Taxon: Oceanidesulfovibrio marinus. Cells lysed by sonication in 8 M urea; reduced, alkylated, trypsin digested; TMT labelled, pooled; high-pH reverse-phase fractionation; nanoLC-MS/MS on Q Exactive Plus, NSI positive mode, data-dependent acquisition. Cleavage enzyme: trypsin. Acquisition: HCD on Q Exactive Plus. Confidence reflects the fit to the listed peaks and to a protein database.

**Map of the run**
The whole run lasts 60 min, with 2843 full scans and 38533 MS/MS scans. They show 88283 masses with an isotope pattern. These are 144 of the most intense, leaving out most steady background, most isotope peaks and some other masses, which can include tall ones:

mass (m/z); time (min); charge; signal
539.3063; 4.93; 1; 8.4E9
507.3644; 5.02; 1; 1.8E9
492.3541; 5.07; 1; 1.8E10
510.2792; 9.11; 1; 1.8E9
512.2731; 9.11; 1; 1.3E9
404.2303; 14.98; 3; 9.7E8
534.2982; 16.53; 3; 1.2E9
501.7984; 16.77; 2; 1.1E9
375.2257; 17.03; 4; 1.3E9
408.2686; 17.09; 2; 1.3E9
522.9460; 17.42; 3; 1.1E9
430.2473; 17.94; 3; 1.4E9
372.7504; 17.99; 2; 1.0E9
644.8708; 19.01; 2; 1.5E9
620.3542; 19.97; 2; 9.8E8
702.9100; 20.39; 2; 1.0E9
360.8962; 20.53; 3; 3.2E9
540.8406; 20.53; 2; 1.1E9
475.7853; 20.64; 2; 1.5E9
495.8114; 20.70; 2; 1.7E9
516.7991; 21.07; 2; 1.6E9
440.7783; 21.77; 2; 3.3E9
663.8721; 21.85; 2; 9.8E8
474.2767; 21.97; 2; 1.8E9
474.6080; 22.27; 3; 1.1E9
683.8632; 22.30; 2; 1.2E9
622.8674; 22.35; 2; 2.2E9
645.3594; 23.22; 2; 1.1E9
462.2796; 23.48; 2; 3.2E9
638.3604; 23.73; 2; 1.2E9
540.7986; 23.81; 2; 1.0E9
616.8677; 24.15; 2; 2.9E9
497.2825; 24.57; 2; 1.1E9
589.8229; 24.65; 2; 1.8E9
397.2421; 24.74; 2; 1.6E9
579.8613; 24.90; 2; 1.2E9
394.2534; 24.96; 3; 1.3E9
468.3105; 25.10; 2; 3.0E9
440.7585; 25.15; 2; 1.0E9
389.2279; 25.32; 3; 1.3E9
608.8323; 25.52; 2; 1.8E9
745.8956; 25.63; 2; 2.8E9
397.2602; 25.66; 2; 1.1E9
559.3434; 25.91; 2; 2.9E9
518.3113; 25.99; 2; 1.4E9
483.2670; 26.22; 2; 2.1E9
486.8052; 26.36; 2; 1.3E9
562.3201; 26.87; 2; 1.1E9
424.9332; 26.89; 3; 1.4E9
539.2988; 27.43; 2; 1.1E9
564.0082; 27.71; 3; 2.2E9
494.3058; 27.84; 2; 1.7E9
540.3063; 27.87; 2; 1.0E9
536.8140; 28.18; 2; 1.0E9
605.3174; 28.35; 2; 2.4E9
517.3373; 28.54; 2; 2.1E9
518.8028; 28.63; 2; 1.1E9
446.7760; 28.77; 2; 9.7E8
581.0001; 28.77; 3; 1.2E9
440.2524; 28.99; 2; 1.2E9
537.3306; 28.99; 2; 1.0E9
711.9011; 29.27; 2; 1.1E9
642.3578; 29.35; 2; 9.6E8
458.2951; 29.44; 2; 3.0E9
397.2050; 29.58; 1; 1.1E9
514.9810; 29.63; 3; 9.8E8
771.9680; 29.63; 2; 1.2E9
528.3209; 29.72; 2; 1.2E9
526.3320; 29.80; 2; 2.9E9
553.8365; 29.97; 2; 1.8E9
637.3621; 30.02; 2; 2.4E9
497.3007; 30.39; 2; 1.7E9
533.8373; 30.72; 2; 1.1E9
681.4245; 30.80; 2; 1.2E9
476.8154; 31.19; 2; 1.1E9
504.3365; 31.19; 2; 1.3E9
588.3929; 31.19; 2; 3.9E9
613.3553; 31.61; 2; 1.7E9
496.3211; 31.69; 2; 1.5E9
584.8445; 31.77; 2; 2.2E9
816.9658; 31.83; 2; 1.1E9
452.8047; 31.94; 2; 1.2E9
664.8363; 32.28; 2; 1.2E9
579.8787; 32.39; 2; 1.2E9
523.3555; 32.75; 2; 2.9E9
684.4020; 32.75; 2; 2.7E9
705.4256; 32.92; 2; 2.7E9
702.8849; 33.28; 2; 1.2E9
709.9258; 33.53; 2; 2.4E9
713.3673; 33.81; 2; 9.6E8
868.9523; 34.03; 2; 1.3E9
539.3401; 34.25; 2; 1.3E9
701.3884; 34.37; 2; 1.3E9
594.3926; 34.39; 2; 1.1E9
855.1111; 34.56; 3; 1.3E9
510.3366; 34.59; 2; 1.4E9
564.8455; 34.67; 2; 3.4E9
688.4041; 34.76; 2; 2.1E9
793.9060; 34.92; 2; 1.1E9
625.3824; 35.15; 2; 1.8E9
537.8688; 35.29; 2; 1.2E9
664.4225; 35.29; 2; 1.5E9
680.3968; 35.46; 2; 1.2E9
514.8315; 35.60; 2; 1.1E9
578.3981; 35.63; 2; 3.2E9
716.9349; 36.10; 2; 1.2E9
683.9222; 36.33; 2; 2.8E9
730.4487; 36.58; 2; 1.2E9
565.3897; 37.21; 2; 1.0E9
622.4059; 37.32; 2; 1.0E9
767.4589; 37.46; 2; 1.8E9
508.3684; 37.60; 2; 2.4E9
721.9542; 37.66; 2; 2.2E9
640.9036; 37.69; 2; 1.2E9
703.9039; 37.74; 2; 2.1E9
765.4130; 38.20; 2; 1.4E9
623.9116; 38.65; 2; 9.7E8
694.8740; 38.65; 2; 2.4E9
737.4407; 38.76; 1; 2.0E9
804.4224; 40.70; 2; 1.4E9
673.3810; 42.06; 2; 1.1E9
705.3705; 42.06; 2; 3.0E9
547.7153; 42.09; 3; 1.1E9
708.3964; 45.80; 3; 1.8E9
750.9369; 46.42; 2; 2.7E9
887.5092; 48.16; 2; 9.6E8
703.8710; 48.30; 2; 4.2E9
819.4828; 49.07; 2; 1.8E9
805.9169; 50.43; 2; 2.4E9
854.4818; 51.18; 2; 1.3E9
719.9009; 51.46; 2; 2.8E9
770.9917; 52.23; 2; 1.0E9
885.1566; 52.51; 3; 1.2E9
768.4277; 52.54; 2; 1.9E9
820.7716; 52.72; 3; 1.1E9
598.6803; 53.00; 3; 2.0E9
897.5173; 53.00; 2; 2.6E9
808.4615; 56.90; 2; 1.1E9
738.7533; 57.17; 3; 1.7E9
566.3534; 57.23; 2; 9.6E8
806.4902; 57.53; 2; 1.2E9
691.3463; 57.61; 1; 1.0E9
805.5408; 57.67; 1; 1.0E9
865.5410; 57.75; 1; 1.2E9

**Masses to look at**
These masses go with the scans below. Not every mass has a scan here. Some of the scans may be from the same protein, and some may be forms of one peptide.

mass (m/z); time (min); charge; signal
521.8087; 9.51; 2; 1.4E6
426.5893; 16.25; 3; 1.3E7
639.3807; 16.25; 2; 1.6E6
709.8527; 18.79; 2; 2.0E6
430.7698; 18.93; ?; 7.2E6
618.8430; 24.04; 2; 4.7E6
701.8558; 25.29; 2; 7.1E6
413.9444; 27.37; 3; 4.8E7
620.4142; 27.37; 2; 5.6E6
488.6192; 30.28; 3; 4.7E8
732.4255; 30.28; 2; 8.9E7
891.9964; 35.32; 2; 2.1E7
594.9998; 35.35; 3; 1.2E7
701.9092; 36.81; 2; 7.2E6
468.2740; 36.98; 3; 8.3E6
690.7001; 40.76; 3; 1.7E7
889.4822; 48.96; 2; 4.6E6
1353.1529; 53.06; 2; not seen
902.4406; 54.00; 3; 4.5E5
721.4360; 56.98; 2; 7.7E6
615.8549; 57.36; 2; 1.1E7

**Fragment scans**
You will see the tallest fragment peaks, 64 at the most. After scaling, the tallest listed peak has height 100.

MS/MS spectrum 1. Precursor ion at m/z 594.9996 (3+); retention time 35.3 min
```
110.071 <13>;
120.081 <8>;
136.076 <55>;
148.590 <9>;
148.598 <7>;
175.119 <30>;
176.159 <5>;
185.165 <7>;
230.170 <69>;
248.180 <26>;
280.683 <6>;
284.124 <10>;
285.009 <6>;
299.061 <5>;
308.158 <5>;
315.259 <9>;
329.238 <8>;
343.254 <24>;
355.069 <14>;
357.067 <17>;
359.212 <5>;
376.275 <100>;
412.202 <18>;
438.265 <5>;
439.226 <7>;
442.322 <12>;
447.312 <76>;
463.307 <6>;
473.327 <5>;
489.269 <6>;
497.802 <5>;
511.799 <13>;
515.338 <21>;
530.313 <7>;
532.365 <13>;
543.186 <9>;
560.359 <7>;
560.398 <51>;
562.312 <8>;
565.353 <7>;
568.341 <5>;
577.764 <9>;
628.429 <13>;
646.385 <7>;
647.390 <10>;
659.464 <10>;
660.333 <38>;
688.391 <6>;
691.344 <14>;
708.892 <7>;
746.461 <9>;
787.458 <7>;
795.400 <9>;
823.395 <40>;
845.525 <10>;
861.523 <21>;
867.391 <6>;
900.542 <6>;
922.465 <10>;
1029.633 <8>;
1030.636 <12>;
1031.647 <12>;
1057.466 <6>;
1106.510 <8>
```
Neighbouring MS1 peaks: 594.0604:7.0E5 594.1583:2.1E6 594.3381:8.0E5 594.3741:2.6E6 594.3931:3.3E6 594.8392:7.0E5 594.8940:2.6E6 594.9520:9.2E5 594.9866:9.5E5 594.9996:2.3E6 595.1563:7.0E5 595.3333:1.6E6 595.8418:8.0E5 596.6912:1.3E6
Peptide: [TMT6plex]-VC[Carbamidomethyl]GNYVN[Deamidated]SVLAK[TMT6plex] (confidence 0.95)
Annotation: 136.08 [imm. Y] | 230.17 [intact tag] | 329.24 [b1] | 376.28 [y1] | 447.31 [y2] | 489.27 [b2] | 560.40 [y3] | 659.46 [y4] | 660.33 [b4] | 795.40 [a5] | 823.40 [b5] | 861.52 [y6] | 922.47 [b6] | 1106.51 [b8-H2O]

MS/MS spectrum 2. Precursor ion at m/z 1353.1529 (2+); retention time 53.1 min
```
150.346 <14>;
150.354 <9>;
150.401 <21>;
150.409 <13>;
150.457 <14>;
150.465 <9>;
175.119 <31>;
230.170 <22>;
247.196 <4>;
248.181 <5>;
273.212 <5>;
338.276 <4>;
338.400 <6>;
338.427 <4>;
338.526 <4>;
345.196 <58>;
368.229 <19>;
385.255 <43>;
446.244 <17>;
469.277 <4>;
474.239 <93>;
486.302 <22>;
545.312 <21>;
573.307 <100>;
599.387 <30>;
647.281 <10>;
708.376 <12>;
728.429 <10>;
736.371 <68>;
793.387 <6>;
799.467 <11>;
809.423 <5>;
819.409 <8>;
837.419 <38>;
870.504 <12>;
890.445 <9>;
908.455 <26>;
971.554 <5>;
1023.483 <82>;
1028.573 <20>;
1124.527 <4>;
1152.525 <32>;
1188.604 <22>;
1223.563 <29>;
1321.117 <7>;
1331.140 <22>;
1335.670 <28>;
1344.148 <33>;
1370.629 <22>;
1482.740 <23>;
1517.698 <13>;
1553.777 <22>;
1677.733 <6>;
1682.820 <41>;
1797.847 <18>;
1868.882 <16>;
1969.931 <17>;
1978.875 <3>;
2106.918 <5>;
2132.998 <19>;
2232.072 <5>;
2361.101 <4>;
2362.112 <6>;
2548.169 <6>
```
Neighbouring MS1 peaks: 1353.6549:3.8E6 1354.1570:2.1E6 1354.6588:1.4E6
Peptide: [TMT6plex]-DEVYTADEAFFC[Carbamidomethyl]GTAAELTPIR (confidence 0.99)
Annotation: 175.12 [y1] | 230.17 [intact tag] | 345.20 [b1] | 368.23 [y3-NH3] | 385.26 [y3] | 446.24 [a2] | 469.28 [y4-NH3] | 474.24 [b2] | 486.30 [y4] | 545.31 [a3] | 573.31 [b3] | 599.39 [y5] | 708.38 [a4] | 728.43 [y6] | 736.37 [b4] | 799.47 [y7] | 809.42 [a5] | 819.41 [b5-H2O] | 837.42 [b5] | 870.50 [y8] | 890.45 [b6-H2O] | 908.46 [b6] | 971.55 [y9] | 1023.48 [b7] | 1028.57 [y10] | 1124.53 [a8] | 1152.53 [b8] | 1188.60 [y11] | 1223.56 [b9] | 1335.67 [y12] | 1344.15 [p-H2O++] | 1370.63 [b10] | 1482.74 [y13] | 1517.70 [b11] | 1553.78 [y14] | 1677.73 [b12] | 1682.82 [y15] | 1797.85 [y16] | 1868.88 [y17] | 1969.93 [y18] | 2106.92 [b17] | 2133.00 [y19] | 2232.07 [y20] | 2361.10 [y21] | 2362.11 [y21 isotope]

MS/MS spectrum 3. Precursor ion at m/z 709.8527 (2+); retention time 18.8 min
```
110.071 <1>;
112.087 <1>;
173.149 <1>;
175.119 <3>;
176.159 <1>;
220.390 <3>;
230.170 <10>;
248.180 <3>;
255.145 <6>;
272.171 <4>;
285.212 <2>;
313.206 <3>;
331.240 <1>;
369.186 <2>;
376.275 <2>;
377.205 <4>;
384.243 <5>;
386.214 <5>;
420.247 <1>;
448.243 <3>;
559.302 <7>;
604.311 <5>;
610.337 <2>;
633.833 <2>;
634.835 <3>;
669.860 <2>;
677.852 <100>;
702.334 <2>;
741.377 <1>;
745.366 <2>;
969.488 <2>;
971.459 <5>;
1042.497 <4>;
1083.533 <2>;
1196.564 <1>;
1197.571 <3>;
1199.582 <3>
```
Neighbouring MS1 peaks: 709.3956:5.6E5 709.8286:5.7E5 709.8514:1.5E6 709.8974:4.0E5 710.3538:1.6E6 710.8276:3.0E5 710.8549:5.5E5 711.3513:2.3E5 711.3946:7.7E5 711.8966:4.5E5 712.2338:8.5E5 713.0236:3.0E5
Peptide: [TMT6plex]-M[Oxidation]APEMVENPR (confidence 0.99)
Annotation: 112.09 [imm. R-NH3] | 175.12 [y1] | 230.17 [intact tag] | 255.15 [y2-NH3] | 272.17 [y2] | 369.19 [y3-NH3] | 377.21 [b1] | 384.24 [b2-CH4SO] | 386.21 [y3] | 420.25 [a2] | 448.24 [b2] | 610.34 [b4-CH4SO] | 677.85 [p-CH4SO++] | 741.38 [b5-CH4SO] | 745.37 [y6] | 969.49 [b7-CH4SO] | 971.46 [y8] | 1042.50 [y9] | 1083.53 [b8-CH4SO]

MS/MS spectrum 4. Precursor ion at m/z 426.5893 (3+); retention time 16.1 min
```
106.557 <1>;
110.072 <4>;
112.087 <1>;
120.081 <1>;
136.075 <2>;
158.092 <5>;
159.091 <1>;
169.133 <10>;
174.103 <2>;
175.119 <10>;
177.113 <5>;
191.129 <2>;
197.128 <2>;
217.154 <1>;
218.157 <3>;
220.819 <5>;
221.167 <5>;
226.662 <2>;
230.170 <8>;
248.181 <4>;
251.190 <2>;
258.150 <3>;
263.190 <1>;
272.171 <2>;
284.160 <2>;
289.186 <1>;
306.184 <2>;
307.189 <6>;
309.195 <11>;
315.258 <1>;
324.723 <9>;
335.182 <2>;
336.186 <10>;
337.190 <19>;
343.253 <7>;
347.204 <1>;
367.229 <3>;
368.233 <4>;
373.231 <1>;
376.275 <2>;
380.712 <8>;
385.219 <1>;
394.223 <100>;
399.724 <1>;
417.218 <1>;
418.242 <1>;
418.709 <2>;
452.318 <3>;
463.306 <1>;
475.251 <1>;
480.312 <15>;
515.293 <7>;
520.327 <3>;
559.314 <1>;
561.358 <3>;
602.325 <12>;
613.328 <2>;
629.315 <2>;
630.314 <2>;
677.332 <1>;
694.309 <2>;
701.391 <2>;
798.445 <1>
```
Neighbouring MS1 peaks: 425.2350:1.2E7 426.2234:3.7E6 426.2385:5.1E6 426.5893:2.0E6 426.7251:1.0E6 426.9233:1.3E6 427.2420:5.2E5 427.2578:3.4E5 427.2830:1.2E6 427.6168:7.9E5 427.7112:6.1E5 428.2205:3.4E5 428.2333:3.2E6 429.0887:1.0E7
Peptide: [TMT6plex]-LHPVSPATAR (confidence 0.99)
Annotation: 110.07 [imm. H] | 112.09 [imm. R-NH3] | 158.09 [y1-NH3] | 174.10 [y3++] | 175.12 [y1] | 230.17 [intact tag] | 258.15 [y5++] | 284.16 [int(PVS)] | 289.19 [b3++] | 315.26 [a1] | 343.25 [b1] | 347.20 [y3] | 373.23 [b5-H2O++] | 399.72 [y8++] | 418.24 [y4] | 452.32 [a2] | 480.31 [b2] | 515.29 [y5] | 602.33 [y6] | 701.39 [y7] | 798.45 [y8]

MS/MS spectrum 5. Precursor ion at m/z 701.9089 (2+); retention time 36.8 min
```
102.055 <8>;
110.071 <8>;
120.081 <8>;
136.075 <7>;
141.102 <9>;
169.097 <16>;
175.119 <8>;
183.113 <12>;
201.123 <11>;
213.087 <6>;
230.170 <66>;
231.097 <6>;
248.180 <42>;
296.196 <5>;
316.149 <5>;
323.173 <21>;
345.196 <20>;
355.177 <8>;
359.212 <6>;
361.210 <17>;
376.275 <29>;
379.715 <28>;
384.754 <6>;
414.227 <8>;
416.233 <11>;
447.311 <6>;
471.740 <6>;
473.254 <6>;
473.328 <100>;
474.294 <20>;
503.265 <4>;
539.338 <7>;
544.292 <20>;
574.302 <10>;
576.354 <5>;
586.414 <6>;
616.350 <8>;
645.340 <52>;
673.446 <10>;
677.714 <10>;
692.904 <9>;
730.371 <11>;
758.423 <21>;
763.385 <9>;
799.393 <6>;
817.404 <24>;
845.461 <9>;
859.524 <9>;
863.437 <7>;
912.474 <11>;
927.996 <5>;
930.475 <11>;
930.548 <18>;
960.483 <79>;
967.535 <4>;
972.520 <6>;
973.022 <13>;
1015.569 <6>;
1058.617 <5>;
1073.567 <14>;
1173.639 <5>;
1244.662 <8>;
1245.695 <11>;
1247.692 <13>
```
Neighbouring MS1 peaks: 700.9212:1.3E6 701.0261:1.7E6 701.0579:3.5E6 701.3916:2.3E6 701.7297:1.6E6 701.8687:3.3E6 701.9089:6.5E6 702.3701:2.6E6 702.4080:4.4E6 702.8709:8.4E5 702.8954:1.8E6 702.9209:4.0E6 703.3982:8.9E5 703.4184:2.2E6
Peptide: [TMT6plex]-DAGAWSIPK[TMT6plex] (confidence 0.99)
Annotation: 230.17 [intact tag] | 345.20 [b1] | 376.28 [y1] | 416.23 [b2] | 473.25 [b3] | 473.33 [y2] | 544.29 [b4] | 586.41 [y3] | 673.45 [y4] | 692.90 [p-H2O++] | 730.37 [b5] | 799.39 [b6-H2O] | 817.40 [b6] | 859.52 [y5] | 912.47 [b7-H2O] | 1058.62 [y8]

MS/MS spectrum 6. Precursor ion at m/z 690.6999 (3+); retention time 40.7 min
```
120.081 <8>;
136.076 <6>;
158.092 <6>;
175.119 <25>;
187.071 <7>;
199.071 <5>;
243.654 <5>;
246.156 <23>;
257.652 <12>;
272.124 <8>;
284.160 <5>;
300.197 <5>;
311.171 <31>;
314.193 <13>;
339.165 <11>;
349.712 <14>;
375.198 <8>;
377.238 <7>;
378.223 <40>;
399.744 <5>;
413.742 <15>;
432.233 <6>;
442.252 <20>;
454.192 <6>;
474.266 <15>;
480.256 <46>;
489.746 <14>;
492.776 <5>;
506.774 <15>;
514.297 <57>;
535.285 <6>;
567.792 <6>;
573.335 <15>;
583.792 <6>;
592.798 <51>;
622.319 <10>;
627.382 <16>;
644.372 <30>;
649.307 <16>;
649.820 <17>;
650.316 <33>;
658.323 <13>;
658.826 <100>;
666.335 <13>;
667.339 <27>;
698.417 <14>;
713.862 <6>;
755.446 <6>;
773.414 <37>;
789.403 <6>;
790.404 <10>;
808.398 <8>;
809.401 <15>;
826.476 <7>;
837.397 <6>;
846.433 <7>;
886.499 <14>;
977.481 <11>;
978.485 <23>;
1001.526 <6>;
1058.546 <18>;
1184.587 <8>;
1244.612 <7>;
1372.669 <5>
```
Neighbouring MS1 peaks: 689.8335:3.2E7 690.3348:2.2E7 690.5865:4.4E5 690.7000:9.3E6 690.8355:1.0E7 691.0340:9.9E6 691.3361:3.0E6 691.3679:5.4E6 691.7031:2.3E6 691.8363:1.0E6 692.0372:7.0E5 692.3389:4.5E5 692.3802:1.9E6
Peptide: [TMT6plex]-FHIAGAGEGDIEAVVEAR (confidence 0.99)
Annotation: 120.08 [imm. F] | 158.09 [y1-NH3] | 175.12 [y1] | 187.07 [int(GE)] | 246.16 [y2] | 257.65 [b2++] | 314.19 [b3++] | 349.71 [b4++] | 375.20 [y3] | 377.24 [b1] | 378.22 [b5++] | 413.74 [b6++] | 442.25 [b7++] | 474.27 [y4] | 506.77 [b8++] | 514.30 [b2] | 535.29 [b9++] | 573.34 [y5] | 583.79 [b10-H2O++] | 592.80 [b10++] | 627.38 [b3] | 644.37 [y6] | 649.82 [y13-NH3++] | 658.32 [y13++] | 698.42 [b4] | 713.86 [b12++] | 755.45 [b5] | 773.41 [y7] | 826.48 [b6] | 886.50 [y8] | 1001.53 [y9] | 1058.55 [y10] | 1184.59 [b10] | 1244.61 [y12] | 1372.67 [y14]

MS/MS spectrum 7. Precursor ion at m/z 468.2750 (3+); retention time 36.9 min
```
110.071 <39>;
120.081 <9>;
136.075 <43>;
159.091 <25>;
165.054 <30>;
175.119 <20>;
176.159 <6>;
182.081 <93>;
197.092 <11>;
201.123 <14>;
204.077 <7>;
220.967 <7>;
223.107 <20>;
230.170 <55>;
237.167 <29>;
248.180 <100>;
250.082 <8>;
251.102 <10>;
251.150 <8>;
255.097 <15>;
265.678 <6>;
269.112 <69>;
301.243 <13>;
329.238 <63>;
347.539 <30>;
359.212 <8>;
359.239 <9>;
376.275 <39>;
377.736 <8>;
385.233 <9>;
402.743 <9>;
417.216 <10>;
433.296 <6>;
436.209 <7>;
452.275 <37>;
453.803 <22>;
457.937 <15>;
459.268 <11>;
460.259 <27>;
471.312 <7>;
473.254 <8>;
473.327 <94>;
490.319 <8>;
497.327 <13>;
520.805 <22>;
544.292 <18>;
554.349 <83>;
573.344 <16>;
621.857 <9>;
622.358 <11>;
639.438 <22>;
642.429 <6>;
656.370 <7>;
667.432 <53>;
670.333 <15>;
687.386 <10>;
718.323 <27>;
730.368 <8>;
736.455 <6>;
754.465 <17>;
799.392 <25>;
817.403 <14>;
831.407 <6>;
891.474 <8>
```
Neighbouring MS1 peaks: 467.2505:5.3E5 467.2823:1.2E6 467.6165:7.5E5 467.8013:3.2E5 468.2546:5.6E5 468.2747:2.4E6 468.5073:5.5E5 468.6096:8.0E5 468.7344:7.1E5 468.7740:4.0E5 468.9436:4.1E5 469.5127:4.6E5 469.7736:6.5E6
Same neutral mass as scan 5, at another charge and at about the same time. Recurring here: scan 5's b3, b4, b5, b6, y1 and y2.
Peptide: [TMT6plex]-DAGAWSIPK[TMT6plex] (confidence 0.99)
Annotation: 159.09 [imm. W] | 230.17 [intact tag] | 237.17 [y2++] | 376.28 [y1] | 473.25 [b3] | 473.33 [y2] | 520.81 [y8-H2O++] | 544.29 [b4] | 730.37 [b5] | 799.39 [b6-H2O] | 817.40 [b6]

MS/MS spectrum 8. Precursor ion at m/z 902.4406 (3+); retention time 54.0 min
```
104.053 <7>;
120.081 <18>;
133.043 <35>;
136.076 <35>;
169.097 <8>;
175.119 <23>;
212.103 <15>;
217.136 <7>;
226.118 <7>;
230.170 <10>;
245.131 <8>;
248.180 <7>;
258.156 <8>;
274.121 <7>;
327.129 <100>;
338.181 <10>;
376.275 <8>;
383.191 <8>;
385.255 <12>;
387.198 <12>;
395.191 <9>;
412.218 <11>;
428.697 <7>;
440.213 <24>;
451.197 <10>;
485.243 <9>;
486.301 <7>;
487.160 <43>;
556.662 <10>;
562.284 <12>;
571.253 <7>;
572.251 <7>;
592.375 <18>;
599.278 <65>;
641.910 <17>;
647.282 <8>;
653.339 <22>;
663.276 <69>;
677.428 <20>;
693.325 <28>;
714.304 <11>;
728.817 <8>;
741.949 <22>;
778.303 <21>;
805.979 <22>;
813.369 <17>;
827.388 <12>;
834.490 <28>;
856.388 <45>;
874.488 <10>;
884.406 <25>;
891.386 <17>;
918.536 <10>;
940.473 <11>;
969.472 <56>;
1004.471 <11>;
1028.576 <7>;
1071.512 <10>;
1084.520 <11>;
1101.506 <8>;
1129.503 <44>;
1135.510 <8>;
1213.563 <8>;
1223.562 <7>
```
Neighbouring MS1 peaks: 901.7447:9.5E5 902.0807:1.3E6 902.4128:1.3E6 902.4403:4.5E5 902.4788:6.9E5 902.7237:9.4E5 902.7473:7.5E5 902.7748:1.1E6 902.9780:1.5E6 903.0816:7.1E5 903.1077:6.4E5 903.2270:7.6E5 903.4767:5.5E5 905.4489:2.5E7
The same neutral mass as scan 2, at another charge. The peaks in common include that scan's b9, y1, y3, y4 and y10.
Peptide: [TMT6plex]-DEVYTADEAFFC[Carbamidomethyl]GTAAELTPIR (confidence 0.60)
Annotation: 120.08 [imm. F] | 133.04 [imm. C(cam)] | 136.08 [imm. Y] | 175.12 [y1] | 230.17 [intact tag] | 385.26 [y3] | 486.30 [y4] | 1028.58 [y10] | 1223.56 [b9]
Likely co-fragmented peptide: [TMT6plex]-TAC[Carbamidomethyl]MYIC[Carbamidomethyl]PNDLMILDPDEM[Oxidation]R/3 at m/z 901.75, with 451.20 [y3] | 562.28 [b3] | 663.28 [y5] | 693.33 [b4] | 778.30 [y6] | 856.39 [b5] | 891.39 [y7] | 969.47 [b6] | 1004.47 [y8] | 1129.50 [b7] | 1135.51 [y9]

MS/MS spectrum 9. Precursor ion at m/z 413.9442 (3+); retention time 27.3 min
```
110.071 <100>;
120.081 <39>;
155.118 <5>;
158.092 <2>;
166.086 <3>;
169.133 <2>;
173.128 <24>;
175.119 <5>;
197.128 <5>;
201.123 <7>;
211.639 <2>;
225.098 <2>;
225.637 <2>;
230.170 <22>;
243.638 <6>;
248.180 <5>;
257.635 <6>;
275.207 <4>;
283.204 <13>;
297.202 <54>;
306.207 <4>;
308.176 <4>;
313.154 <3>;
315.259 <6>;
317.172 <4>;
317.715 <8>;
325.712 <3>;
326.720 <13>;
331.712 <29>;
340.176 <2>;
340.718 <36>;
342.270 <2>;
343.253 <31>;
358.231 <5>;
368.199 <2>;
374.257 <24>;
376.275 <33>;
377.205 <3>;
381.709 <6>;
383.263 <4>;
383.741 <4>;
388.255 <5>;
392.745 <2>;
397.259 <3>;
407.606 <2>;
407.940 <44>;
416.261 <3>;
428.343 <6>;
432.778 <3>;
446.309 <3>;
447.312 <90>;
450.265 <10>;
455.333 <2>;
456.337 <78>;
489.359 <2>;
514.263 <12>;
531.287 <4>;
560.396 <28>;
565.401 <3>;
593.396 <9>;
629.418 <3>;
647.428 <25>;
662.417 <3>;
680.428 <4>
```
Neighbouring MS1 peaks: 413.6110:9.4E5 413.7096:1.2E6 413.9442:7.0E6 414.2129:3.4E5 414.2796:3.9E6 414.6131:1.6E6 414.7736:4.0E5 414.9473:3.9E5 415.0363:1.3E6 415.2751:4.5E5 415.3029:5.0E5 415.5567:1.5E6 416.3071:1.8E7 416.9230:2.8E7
Peptide: [TMT6plex]-IIHSLAK[TMT6plex] (confidence 0.99)
Annotation: 110.07 [imm. H] | 173.13 [int(SL-CO)] | 201.12 [int(SL)] | 225.10 [int(HS)] | 230.17 [intact tag] | 297.20 [b3++] | 315.26 [a1] | 331.71 [b4-H2O++] | 340.72 [b4++] | 343.25 [b1] | 376.28 [y1] | 383.74 [y5-H2O++] | 388.26 [b5-H2O++] | 392.75 [y5++] | 397.26 [b5++] | 407.94 [p-H2O+++] | 428.34 [a2] | 432.78 [b6++] | 447.31 [y2] | 456.34 [b2] | 560.40 [y3] | 565.40 [a3] | 593.40 [b3] | 629.42 [y4-H2O] | 647.43 [y4] | 662.42 [b4-H2O] | 680.43 [b4]

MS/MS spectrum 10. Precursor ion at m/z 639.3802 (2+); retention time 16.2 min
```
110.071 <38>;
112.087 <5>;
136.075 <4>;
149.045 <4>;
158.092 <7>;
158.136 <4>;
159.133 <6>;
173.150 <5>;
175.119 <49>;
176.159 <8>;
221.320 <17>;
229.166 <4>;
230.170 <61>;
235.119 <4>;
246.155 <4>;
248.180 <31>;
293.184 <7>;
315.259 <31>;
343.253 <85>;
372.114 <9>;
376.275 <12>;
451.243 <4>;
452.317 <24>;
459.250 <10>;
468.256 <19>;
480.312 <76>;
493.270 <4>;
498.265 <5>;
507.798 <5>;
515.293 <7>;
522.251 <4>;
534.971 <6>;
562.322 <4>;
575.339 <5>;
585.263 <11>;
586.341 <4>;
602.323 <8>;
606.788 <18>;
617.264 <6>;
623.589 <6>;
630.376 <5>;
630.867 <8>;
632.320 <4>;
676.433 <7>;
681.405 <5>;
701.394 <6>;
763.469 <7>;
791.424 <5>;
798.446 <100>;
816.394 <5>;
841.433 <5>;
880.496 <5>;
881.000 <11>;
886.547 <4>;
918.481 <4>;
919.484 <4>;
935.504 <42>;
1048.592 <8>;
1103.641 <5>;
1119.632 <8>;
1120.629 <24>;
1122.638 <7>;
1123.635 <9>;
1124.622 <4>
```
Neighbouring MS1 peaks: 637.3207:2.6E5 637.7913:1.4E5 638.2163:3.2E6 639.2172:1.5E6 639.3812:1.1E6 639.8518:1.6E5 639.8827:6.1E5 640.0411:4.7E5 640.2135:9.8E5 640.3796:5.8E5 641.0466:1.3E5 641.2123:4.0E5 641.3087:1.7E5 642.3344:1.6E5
The same neutral mass as scan 4, in a different charge state and at about the same time. Recurring here: that scan's b1, b2, y1, y5, y6, y7 and y8.
Peptide: [TMT6plex]-LHPVSPATAR (confidence 0.99)
Annotation: 110.07 [imm. H] | 112.09 [imm. R-NH3] | 158.09 [y1-NH3] | 175.12 [y1] | 230.17 [intact tag] | 235.12 [int(HP)] | 246.16 [y2] | 315.26 [a1] | 343.25 [b1] | 452.32 [a2] | 459.25 [y9-H2O++] | 468.26 [y9++] | 480.31 [b2] | 498.27 [y5-NH3] | 507.80 [b8-H2O++] | 515.29 [y5] | 602.32 [y6] | 630.38 [p-H2O++] | 630.87 [p-NH3++] | 676.43 [b4] | 701.39 [y7] | 763.47 [b5] | 798.45 [y8] | 918.48 [y9-NH3] | 919.48 [y9-NH3 isotope] | 935.50 [y9] | 1103.64 [b9]

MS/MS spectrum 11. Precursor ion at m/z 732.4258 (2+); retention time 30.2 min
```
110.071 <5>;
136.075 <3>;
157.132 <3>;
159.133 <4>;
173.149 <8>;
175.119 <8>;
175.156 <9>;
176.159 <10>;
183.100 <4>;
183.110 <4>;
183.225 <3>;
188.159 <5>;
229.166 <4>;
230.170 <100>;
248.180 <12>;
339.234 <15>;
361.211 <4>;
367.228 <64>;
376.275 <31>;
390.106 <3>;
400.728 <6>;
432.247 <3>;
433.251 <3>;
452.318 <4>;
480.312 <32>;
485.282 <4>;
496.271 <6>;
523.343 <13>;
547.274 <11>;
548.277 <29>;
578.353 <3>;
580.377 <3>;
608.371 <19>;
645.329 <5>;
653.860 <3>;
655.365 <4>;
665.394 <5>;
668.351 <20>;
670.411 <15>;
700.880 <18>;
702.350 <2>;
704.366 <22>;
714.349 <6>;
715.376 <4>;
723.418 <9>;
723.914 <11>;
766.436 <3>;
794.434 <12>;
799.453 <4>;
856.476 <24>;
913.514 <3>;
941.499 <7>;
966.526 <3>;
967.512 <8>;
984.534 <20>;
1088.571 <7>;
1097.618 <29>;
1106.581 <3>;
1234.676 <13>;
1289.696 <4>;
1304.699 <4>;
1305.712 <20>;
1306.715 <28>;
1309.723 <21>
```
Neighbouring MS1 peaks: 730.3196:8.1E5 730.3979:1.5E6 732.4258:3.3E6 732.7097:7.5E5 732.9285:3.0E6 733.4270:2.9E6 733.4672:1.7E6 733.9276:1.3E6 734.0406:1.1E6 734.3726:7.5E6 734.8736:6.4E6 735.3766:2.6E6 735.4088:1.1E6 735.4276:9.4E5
Peptide: [TMT6plex]-HLQGEFFK[TMT6plex] (confidence 0.99)
Annotation: 110.07 [imm. H] | 230.17 [intact tag] | 339.23 [a1] | 367.23 [b1] | 376.28 [y1] | 452.32 [a2] | 480.31 [b2] | 523.34 [y2] | 580.38 [a3] | 608.37 [b3] | 665.39 [b4] | 670.41 [y3] | 723.42 [p-H2O++] | 723.91 [p-NH3++] | 766.44 [a5] | 794.43 [b5] | 799.45 [y4] | 856.48 [y5] | 913.51 [a6] | 941.50 [b6] | 966.53 [y6-H2O] | 967.51 [y6-NH3] | 984.53 [y6] | 1088.57 [b7] | 1097.62 [y7]

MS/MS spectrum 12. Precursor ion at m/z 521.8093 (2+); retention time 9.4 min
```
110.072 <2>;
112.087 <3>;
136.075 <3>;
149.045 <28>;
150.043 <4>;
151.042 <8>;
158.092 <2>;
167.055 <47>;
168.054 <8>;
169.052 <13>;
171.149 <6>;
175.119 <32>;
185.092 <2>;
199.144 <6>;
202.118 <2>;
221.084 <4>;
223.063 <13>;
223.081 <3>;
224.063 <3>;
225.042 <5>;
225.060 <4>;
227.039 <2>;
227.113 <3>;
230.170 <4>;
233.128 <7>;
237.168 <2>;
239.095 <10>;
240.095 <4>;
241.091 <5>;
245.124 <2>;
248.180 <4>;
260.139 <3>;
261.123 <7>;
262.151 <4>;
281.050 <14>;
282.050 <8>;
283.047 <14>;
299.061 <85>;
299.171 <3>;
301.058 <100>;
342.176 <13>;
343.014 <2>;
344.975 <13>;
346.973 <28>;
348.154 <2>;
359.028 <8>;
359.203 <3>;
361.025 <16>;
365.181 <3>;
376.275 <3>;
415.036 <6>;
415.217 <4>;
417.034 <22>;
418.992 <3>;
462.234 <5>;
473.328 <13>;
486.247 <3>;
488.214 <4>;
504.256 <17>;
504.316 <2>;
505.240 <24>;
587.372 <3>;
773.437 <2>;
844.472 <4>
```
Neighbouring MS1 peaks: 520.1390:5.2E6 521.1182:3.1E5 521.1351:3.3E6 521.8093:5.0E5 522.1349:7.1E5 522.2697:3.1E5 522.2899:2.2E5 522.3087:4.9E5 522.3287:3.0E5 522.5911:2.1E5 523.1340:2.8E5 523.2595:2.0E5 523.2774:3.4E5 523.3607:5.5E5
Peptide: VVAGENPK[TMT6plex] (confidence 0.70)
Annotation: 171.15 [a2] | 199.14 [b2] | 230.17 [intact tag] | 376.28 [y1] | 473.33 [y2] | 587.37 [y3] | 773.44 [y5] | 844.47 [y6]

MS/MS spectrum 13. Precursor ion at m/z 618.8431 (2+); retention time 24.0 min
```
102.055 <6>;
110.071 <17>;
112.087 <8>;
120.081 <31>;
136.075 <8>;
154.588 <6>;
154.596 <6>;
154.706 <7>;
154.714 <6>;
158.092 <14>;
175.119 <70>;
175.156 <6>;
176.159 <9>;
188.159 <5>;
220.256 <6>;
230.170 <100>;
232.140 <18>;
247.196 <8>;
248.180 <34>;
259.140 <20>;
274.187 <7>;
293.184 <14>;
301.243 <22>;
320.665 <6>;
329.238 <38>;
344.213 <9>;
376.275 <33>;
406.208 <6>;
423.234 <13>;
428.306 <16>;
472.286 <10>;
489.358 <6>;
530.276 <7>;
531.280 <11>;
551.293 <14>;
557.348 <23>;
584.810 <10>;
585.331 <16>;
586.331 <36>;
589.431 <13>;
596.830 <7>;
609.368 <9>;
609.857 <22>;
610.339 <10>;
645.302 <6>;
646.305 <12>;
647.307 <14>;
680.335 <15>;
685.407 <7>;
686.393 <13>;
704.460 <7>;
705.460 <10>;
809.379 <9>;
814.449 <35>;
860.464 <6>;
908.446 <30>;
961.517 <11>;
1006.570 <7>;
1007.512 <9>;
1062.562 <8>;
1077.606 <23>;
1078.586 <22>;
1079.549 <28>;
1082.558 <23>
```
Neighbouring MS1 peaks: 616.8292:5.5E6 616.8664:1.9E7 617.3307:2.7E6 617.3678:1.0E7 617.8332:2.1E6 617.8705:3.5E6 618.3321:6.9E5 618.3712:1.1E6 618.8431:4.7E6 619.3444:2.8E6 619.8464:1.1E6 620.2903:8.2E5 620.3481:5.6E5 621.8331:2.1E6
Peptide: [TMT6plex]-VVEQ[Deamidated]QFTR (confidence 0.85) or [TMT6plex]-VVEQQ[Deamidated]FTR (confidence 0.15)
Annotation (top candidate): 102.06 [imm. E] | 112.09 [imm. R-NH3] | 120.08 [imm. F] | 158.09 [y1-NH3] | 175.12 [y1] | 230.17 [intact tag] | 259.14 [y2-NH3] | 301.24 [a1] | 329.24 [b1] | 406.21 [y3-NH3] | 423.23 [y3] | 428.31 [b2] | 551.29 [y4] | 557.35 [b3] | 680.34 [y5] | 686.39 [b4] | 809.38 [y6] | 814.45 [b5] | 908.45 [y7] | 961.52 [b6] | 1062.56 [b7]

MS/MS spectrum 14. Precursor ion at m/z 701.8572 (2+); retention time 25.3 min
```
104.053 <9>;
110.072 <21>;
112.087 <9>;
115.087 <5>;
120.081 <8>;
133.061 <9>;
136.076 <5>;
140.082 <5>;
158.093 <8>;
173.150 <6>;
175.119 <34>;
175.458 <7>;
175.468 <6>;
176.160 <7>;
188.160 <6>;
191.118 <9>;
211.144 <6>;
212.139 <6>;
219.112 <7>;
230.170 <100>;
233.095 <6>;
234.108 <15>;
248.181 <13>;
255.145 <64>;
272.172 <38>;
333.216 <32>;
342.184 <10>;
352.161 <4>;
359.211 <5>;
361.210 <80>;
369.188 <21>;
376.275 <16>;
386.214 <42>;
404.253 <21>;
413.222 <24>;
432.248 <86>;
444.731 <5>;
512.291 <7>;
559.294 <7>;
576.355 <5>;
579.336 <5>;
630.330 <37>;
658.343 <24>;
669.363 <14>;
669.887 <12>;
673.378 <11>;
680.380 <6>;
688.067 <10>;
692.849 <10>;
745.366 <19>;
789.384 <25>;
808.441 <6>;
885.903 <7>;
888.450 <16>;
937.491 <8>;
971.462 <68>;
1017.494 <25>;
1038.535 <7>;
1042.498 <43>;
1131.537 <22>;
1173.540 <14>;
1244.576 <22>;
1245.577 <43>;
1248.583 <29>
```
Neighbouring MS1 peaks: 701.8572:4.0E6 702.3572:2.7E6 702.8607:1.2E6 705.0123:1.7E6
Compared with scan 3, the neutral mass is about 15.99 Da lighter. The peaks in common include scan 3's y1, y2, y3, y6, y8 and y9. Moved by the same mass: scan 3's b1 to 361.21, b2 to 432.25.
Peptide: [TMT6plex]-MAPEMVENPR (confidence 0.99)
Annotation: 104.05 [imm. M] | 112.09 [imm. R-NH3] | 158.09 [y1-NH3] | 175.12 [y1] | 230.17 [intact tag] | 255.15 [y2-NH3] | 272.17 [y2] | 333.22 [a1] | 361.21 [b1] | 369.19 [y3-NH3] | 386.21 [y3] | 404.25 [a2] | 432.25 [b2] | 658.34 [b4] | 692.85 [p-H2O++] | 745.37 [y6] | 789.38 [b5] | 888.45 [b6] | 971.46 [y8] | 1017.49 [b7] | 1042.50 [y9] | 1131.54 [b8]

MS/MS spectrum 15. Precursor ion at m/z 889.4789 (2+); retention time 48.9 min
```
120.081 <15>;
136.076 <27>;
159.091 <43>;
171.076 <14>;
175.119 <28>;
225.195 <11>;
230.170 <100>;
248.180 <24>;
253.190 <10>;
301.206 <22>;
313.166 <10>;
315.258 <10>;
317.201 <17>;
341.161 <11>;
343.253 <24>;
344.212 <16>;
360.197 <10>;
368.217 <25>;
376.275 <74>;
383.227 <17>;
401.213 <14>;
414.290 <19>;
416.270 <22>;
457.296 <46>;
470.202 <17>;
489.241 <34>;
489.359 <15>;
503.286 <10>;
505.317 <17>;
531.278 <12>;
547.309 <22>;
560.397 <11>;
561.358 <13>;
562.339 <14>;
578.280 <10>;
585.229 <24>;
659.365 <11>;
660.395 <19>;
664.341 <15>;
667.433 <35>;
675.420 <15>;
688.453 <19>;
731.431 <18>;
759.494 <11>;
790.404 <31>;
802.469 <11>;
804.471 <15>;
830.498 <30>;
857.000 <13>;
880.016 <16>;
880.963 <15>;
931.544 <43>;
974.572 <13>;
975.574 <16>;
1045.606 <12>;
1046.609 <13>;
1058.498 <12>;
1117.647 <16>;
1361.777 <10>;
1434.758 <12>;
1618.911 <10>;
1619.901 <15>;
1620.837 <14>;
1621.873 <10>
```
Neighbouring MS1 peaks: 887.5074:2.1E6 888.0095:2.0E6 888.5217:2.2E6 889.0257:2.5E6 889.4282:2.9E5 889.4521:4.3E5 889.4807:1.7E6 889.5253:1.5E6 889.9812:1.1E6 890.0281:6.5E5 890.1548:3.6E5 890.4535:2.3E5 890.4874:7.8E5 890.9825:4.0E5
Peptide: [TMT6plex]-ALFQQMILDENAR (confidence 0.90)
Annotation: 120.08 [imm. F] | 175.12 [y1] | 230.17 [intact tag] | 301.21 [b1] | 360.20 [y3] | 414.29 [b2] | 489.24 [y4] | 561.36 [b3] | 880.96 [p-NH3++]

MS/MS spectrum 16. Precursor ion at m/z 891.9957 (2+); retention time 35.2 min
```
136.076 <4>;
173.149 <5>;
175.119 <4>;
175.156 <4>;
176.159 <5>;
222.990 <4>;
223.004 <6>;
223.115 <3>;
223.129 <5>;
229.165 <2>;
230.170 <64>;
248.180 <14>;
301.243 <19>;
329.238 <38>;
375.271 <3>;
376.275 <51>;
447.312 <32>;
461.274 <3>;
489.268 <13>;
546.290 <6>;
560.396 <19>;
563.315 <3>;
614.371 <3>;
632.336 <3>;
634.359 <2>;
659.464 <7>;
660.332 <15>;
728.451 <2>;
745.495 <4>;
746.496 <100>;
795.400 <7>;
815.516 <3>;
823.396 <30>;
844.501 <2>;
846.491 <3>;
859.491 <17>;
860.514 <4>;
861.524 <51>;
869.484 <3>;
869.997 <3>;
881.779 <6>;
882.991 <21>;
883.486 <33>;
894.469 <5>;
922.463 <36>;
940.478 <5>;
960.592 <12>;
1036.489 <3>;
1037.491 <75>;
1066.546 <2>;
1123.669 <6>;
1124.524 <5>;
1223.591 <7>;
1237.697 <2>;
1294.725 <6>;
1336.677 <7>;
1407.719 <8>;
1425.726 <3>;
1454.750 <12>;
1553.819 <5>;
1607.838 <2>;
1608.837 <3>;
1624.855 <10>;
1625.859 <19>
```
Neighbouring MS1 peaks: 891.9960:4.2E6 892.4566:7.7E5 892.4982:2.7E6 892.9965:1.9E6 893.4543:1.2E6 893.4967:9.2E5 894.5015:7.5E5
The same neutral mass as scan 1, at another charge and at about the same time. Recurring here: that scan's b4, b5, b6, y1, y2, y3, y4 and y6.
Peptide: [TMT6plex]-VC[Carbamidomethyl]GNYVN[Deamidated]SVLAK[TMT6plex] (confidence 0.99)
Annotation: 136.08 [imm. Y] | 230.17 [intact tag] | 301.24 [a1] | 329.24 [b1] | 376.28 [y1] | 447.31 [y2] | 461.27 [a2] | 489.27 [b2] | 546.29 [b3] | 560.40 [y3] | 632.34 [a4] | 659.46 [y4] | 660.33 [b4] | 746.50 [y5] | 795.40 [a5] | 823.40 [b5] | 844.50 [y6-NH3] | 861.52 [y6] | 882.99 [p-H2O++] | 883.49 [p-NH3++] | 894.47 [a6] | 922.46 [b6] | 960.59 [y7] | 1037.49 [b7] | 1124.52 [b8] | 1223.59 [b9] | 1237.70 [y9] | 1294.73 [y10] | 1336.68 [b10] | 1407.72 [b11] | 1454.75 [y11]

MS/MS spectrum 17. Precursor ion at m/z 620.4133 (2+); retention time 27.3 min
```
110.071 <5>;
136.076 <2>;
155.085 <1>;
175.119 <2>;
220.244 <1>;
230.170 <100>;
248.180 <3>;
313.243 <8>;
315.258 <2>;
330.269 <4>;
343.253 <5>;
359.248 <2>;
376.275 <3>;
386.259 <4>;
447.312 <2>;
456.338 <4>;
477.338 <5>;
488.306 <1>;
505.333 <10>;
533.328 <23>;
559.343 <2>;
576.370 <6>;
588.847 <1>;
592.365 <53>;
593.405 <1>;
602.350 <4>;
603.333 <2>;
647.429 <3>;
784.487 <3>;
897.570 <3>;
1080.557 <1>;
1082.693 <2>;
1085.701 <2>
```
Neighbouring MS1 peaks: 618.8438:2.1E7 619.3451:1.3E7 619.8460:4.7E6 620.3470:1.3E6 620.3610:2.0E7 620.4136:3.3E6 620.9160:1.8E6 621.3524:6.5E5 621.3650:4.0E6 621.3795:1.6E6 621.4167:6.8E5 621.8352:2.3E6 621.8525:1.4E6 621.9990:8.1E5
The same neutral mass as scan 9, at another charge and at about the same time. Shared peaks include scan 9's b1, b2, y1, y2 and y4.
Peptide: [TMT6plex]-IIHSLAK[TMT6plex] (confidence 0.90)
Annotation: 110.07 [imm. H] | 230.17 [intact tag] | 315.26 [a1] | 343.25 [b1] | 359.25 [y1-NH3] | 376.28 [y1] | 447.31 [y2] | 456.34 [b2] | 647.43 [y4] | 784.49 [y5] | 897.57 [y6]

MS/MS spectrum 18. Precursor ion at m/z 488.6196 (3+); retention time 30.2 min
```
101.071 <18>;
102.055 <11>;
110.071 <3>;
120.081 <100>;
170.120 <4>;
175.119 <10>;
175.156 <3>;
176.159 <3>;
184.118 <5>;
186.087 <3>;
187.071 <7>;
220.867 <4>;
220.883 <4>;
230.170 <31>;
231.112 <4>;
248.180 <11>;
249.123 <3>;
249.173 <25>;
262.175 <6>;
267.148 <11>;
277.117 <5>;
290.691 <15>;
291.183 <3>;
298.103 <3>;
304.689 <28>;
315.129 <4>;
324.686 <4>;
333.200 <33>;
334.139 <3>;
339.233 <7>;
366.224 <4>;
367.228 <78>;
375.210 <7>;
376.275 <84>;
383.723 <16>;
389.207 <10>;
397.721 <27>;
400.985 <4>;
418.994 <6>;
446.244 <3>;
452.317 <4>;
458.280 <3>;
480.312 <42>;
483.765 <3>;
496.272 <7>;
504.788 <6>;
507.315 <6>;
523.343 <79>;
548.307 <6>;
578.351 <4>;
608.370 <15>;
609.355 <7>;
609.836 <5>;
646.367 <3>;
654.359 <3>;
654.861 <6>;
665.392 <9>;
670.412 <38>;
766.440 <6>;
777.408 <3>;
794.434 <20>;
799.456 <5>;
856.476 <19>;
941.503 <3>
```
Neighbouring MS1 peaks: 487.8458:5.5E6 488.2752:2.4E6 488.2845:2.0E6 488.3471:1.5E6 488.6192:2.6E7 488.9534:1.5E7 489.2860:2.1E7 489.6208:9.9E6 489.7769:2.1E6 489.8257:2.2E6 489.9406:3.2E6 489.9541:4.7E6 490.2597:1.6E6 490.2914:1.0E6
The same neutral mass as scan 11, in a different charge state and at about the same time. Shared peaks include scan 11's b4, b5, b6, y1, y2, y3, y4 and y5.
Peptide: [TMT6plex]-HLQGEFFK[TMT6plex] (confidence 0.99)
Annotation: 101.07 [imm. Q] | 102.06 [imm. E] | 110.07 [imm. H] | 120.08 [imm. F] | 184.12 [b1++] | 186.09 [int(QG)] | 187.07 [int(GE)] | 230.17 [intact tag] | 249.12 [int(EF-CO)] | 262.18 [y2++] | 277.12 [int(EF)] | 304.69 [b3++] | 315.13 [int(QGE)] | 324.69 [b4-NH3++] | 333.20 [b4++] | 334.14 [int(GEF)] | 339.23 [a1] | 367.23 [b1] | 376.28 [y1] | 389.21 [b5-NH3++] | 397.72 [b5++] | 452.32 [a2] | 480.31 [b2] | 483.77 [y6-H2O++] | 523.34 [y2] | 608.37 [b3] | 665.39 [b4] | 670.41 [y3] | 766.44 [a5] | 777.41 [b5-NH3] | 794.43 [b5] | 799.46 [y4] | 856.48 [y5] | 941.50 [b6]

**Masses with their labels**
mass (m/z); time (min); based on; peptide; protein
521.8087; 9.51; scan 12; VVAGENPK[TMT6plex] (uncertain); ilvE, if the peptide is right
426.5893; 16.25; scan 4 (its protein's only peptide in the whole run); [TMT6plex]-LHPVSPATAR; ygbF (rests on one peptide)
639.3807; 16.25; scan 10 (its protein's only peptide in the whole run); [TMT6plex]-LHPVSPATAR; ygbF (rests on one peptide)
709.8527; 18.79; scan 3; [TMT6plex]-M[Oxidation]APEMVENPR; Serine/threonine protein kinase (A0ABX6NGU4)
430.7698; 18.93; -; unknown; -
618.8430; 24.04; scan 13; [TMT6plex]-VVEQ[Deamidated]QFTR (site uncertain); ilvE
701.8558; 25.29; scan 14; [TMT6plex]-MAPEMVENPR; Serine/threonine protein kinase (A0ABX6NGU4)
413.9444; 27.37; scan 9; [TMT6plex]-IIHSLAK[TMT6plex]; Serine/threonine protein kinase (A0ABX6NGU4)
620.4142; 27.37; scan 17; [TMT6plex]-IIHSLAK[TMT6plex]; Serine/threonine protein kinase (A0ABX6NGU4)
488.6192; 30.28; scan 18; [TMT6plex]-HLQGEFFK[TMT6plex]; ilvE
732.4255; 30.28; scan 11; [TMT6plex]-HLQGEFFK[TMT6plex]; ilvE
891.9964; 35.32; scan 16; [TMT6plex]-VC[Carbamidomethyl]GNYVN[Deamidated]SVLAK[TMT6plex]; ilvE
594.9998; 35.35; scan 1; [TMT6plex]-VC[Carbamidomethyl]GNYVN[Deamidated]SVLAK[TMT6plex]; ilvE
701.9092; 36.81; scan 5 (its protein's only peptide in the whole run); [TMT6plex]-DAGAWSIPK[TMT6plex]; NUDIX domain-containing protein (A0ABX6NMN3) (rests on one peptide)
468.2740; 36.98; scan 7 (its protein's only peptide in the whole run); [TMT6plex]-DAGAWSIPK[TMT6plex]; NUDIX domain-containing protein (A0ABX6NMN3) (rests on one peptide)
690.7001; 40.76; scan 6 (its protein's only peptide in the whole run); [TMT6plex]-FHIAGAGEGDIEAVVEAR; Anaerobic glycerol-3-phosphate dehydrogenase subunit B (A0ABX6NN02) (rests on one peptide)
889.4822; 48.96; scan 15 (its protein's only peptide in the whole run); [TMT6plex]-ALFQQMILDENAR; sppA (rests on one peptide)
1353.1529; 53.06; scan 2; [TMT6plex]-DEVYTADEAFFC[Carbamidomethyl]GTAAELTPIR; ilvE
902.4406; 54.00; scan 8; [TMT6plex]-DEVYTADEAFFC[Carbamidomethyl]GTAAELTPIR (uncertain); ilvE, if the peptide is right
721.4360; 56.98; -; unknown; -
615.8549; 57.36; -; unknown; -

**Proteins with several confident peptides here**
- Scans 1, 2, 11, 13, 16 and 18: 4 peptides of Branched-chain-amino-acid aminotransferase (ilvE, A0A6P1ZGY0). These scans cover residues 160-171, 235-264 and 281-288 of its 306 residues. Scans 8 and 12 may belong here too.
- Scans 3, 9, 14 and 17: 2 peptides of Serine/threonine protein kinase (E8L03_11370, A0ABX6NGU4). These scans cover residues 114-120 and 190-199 of its 362 residues.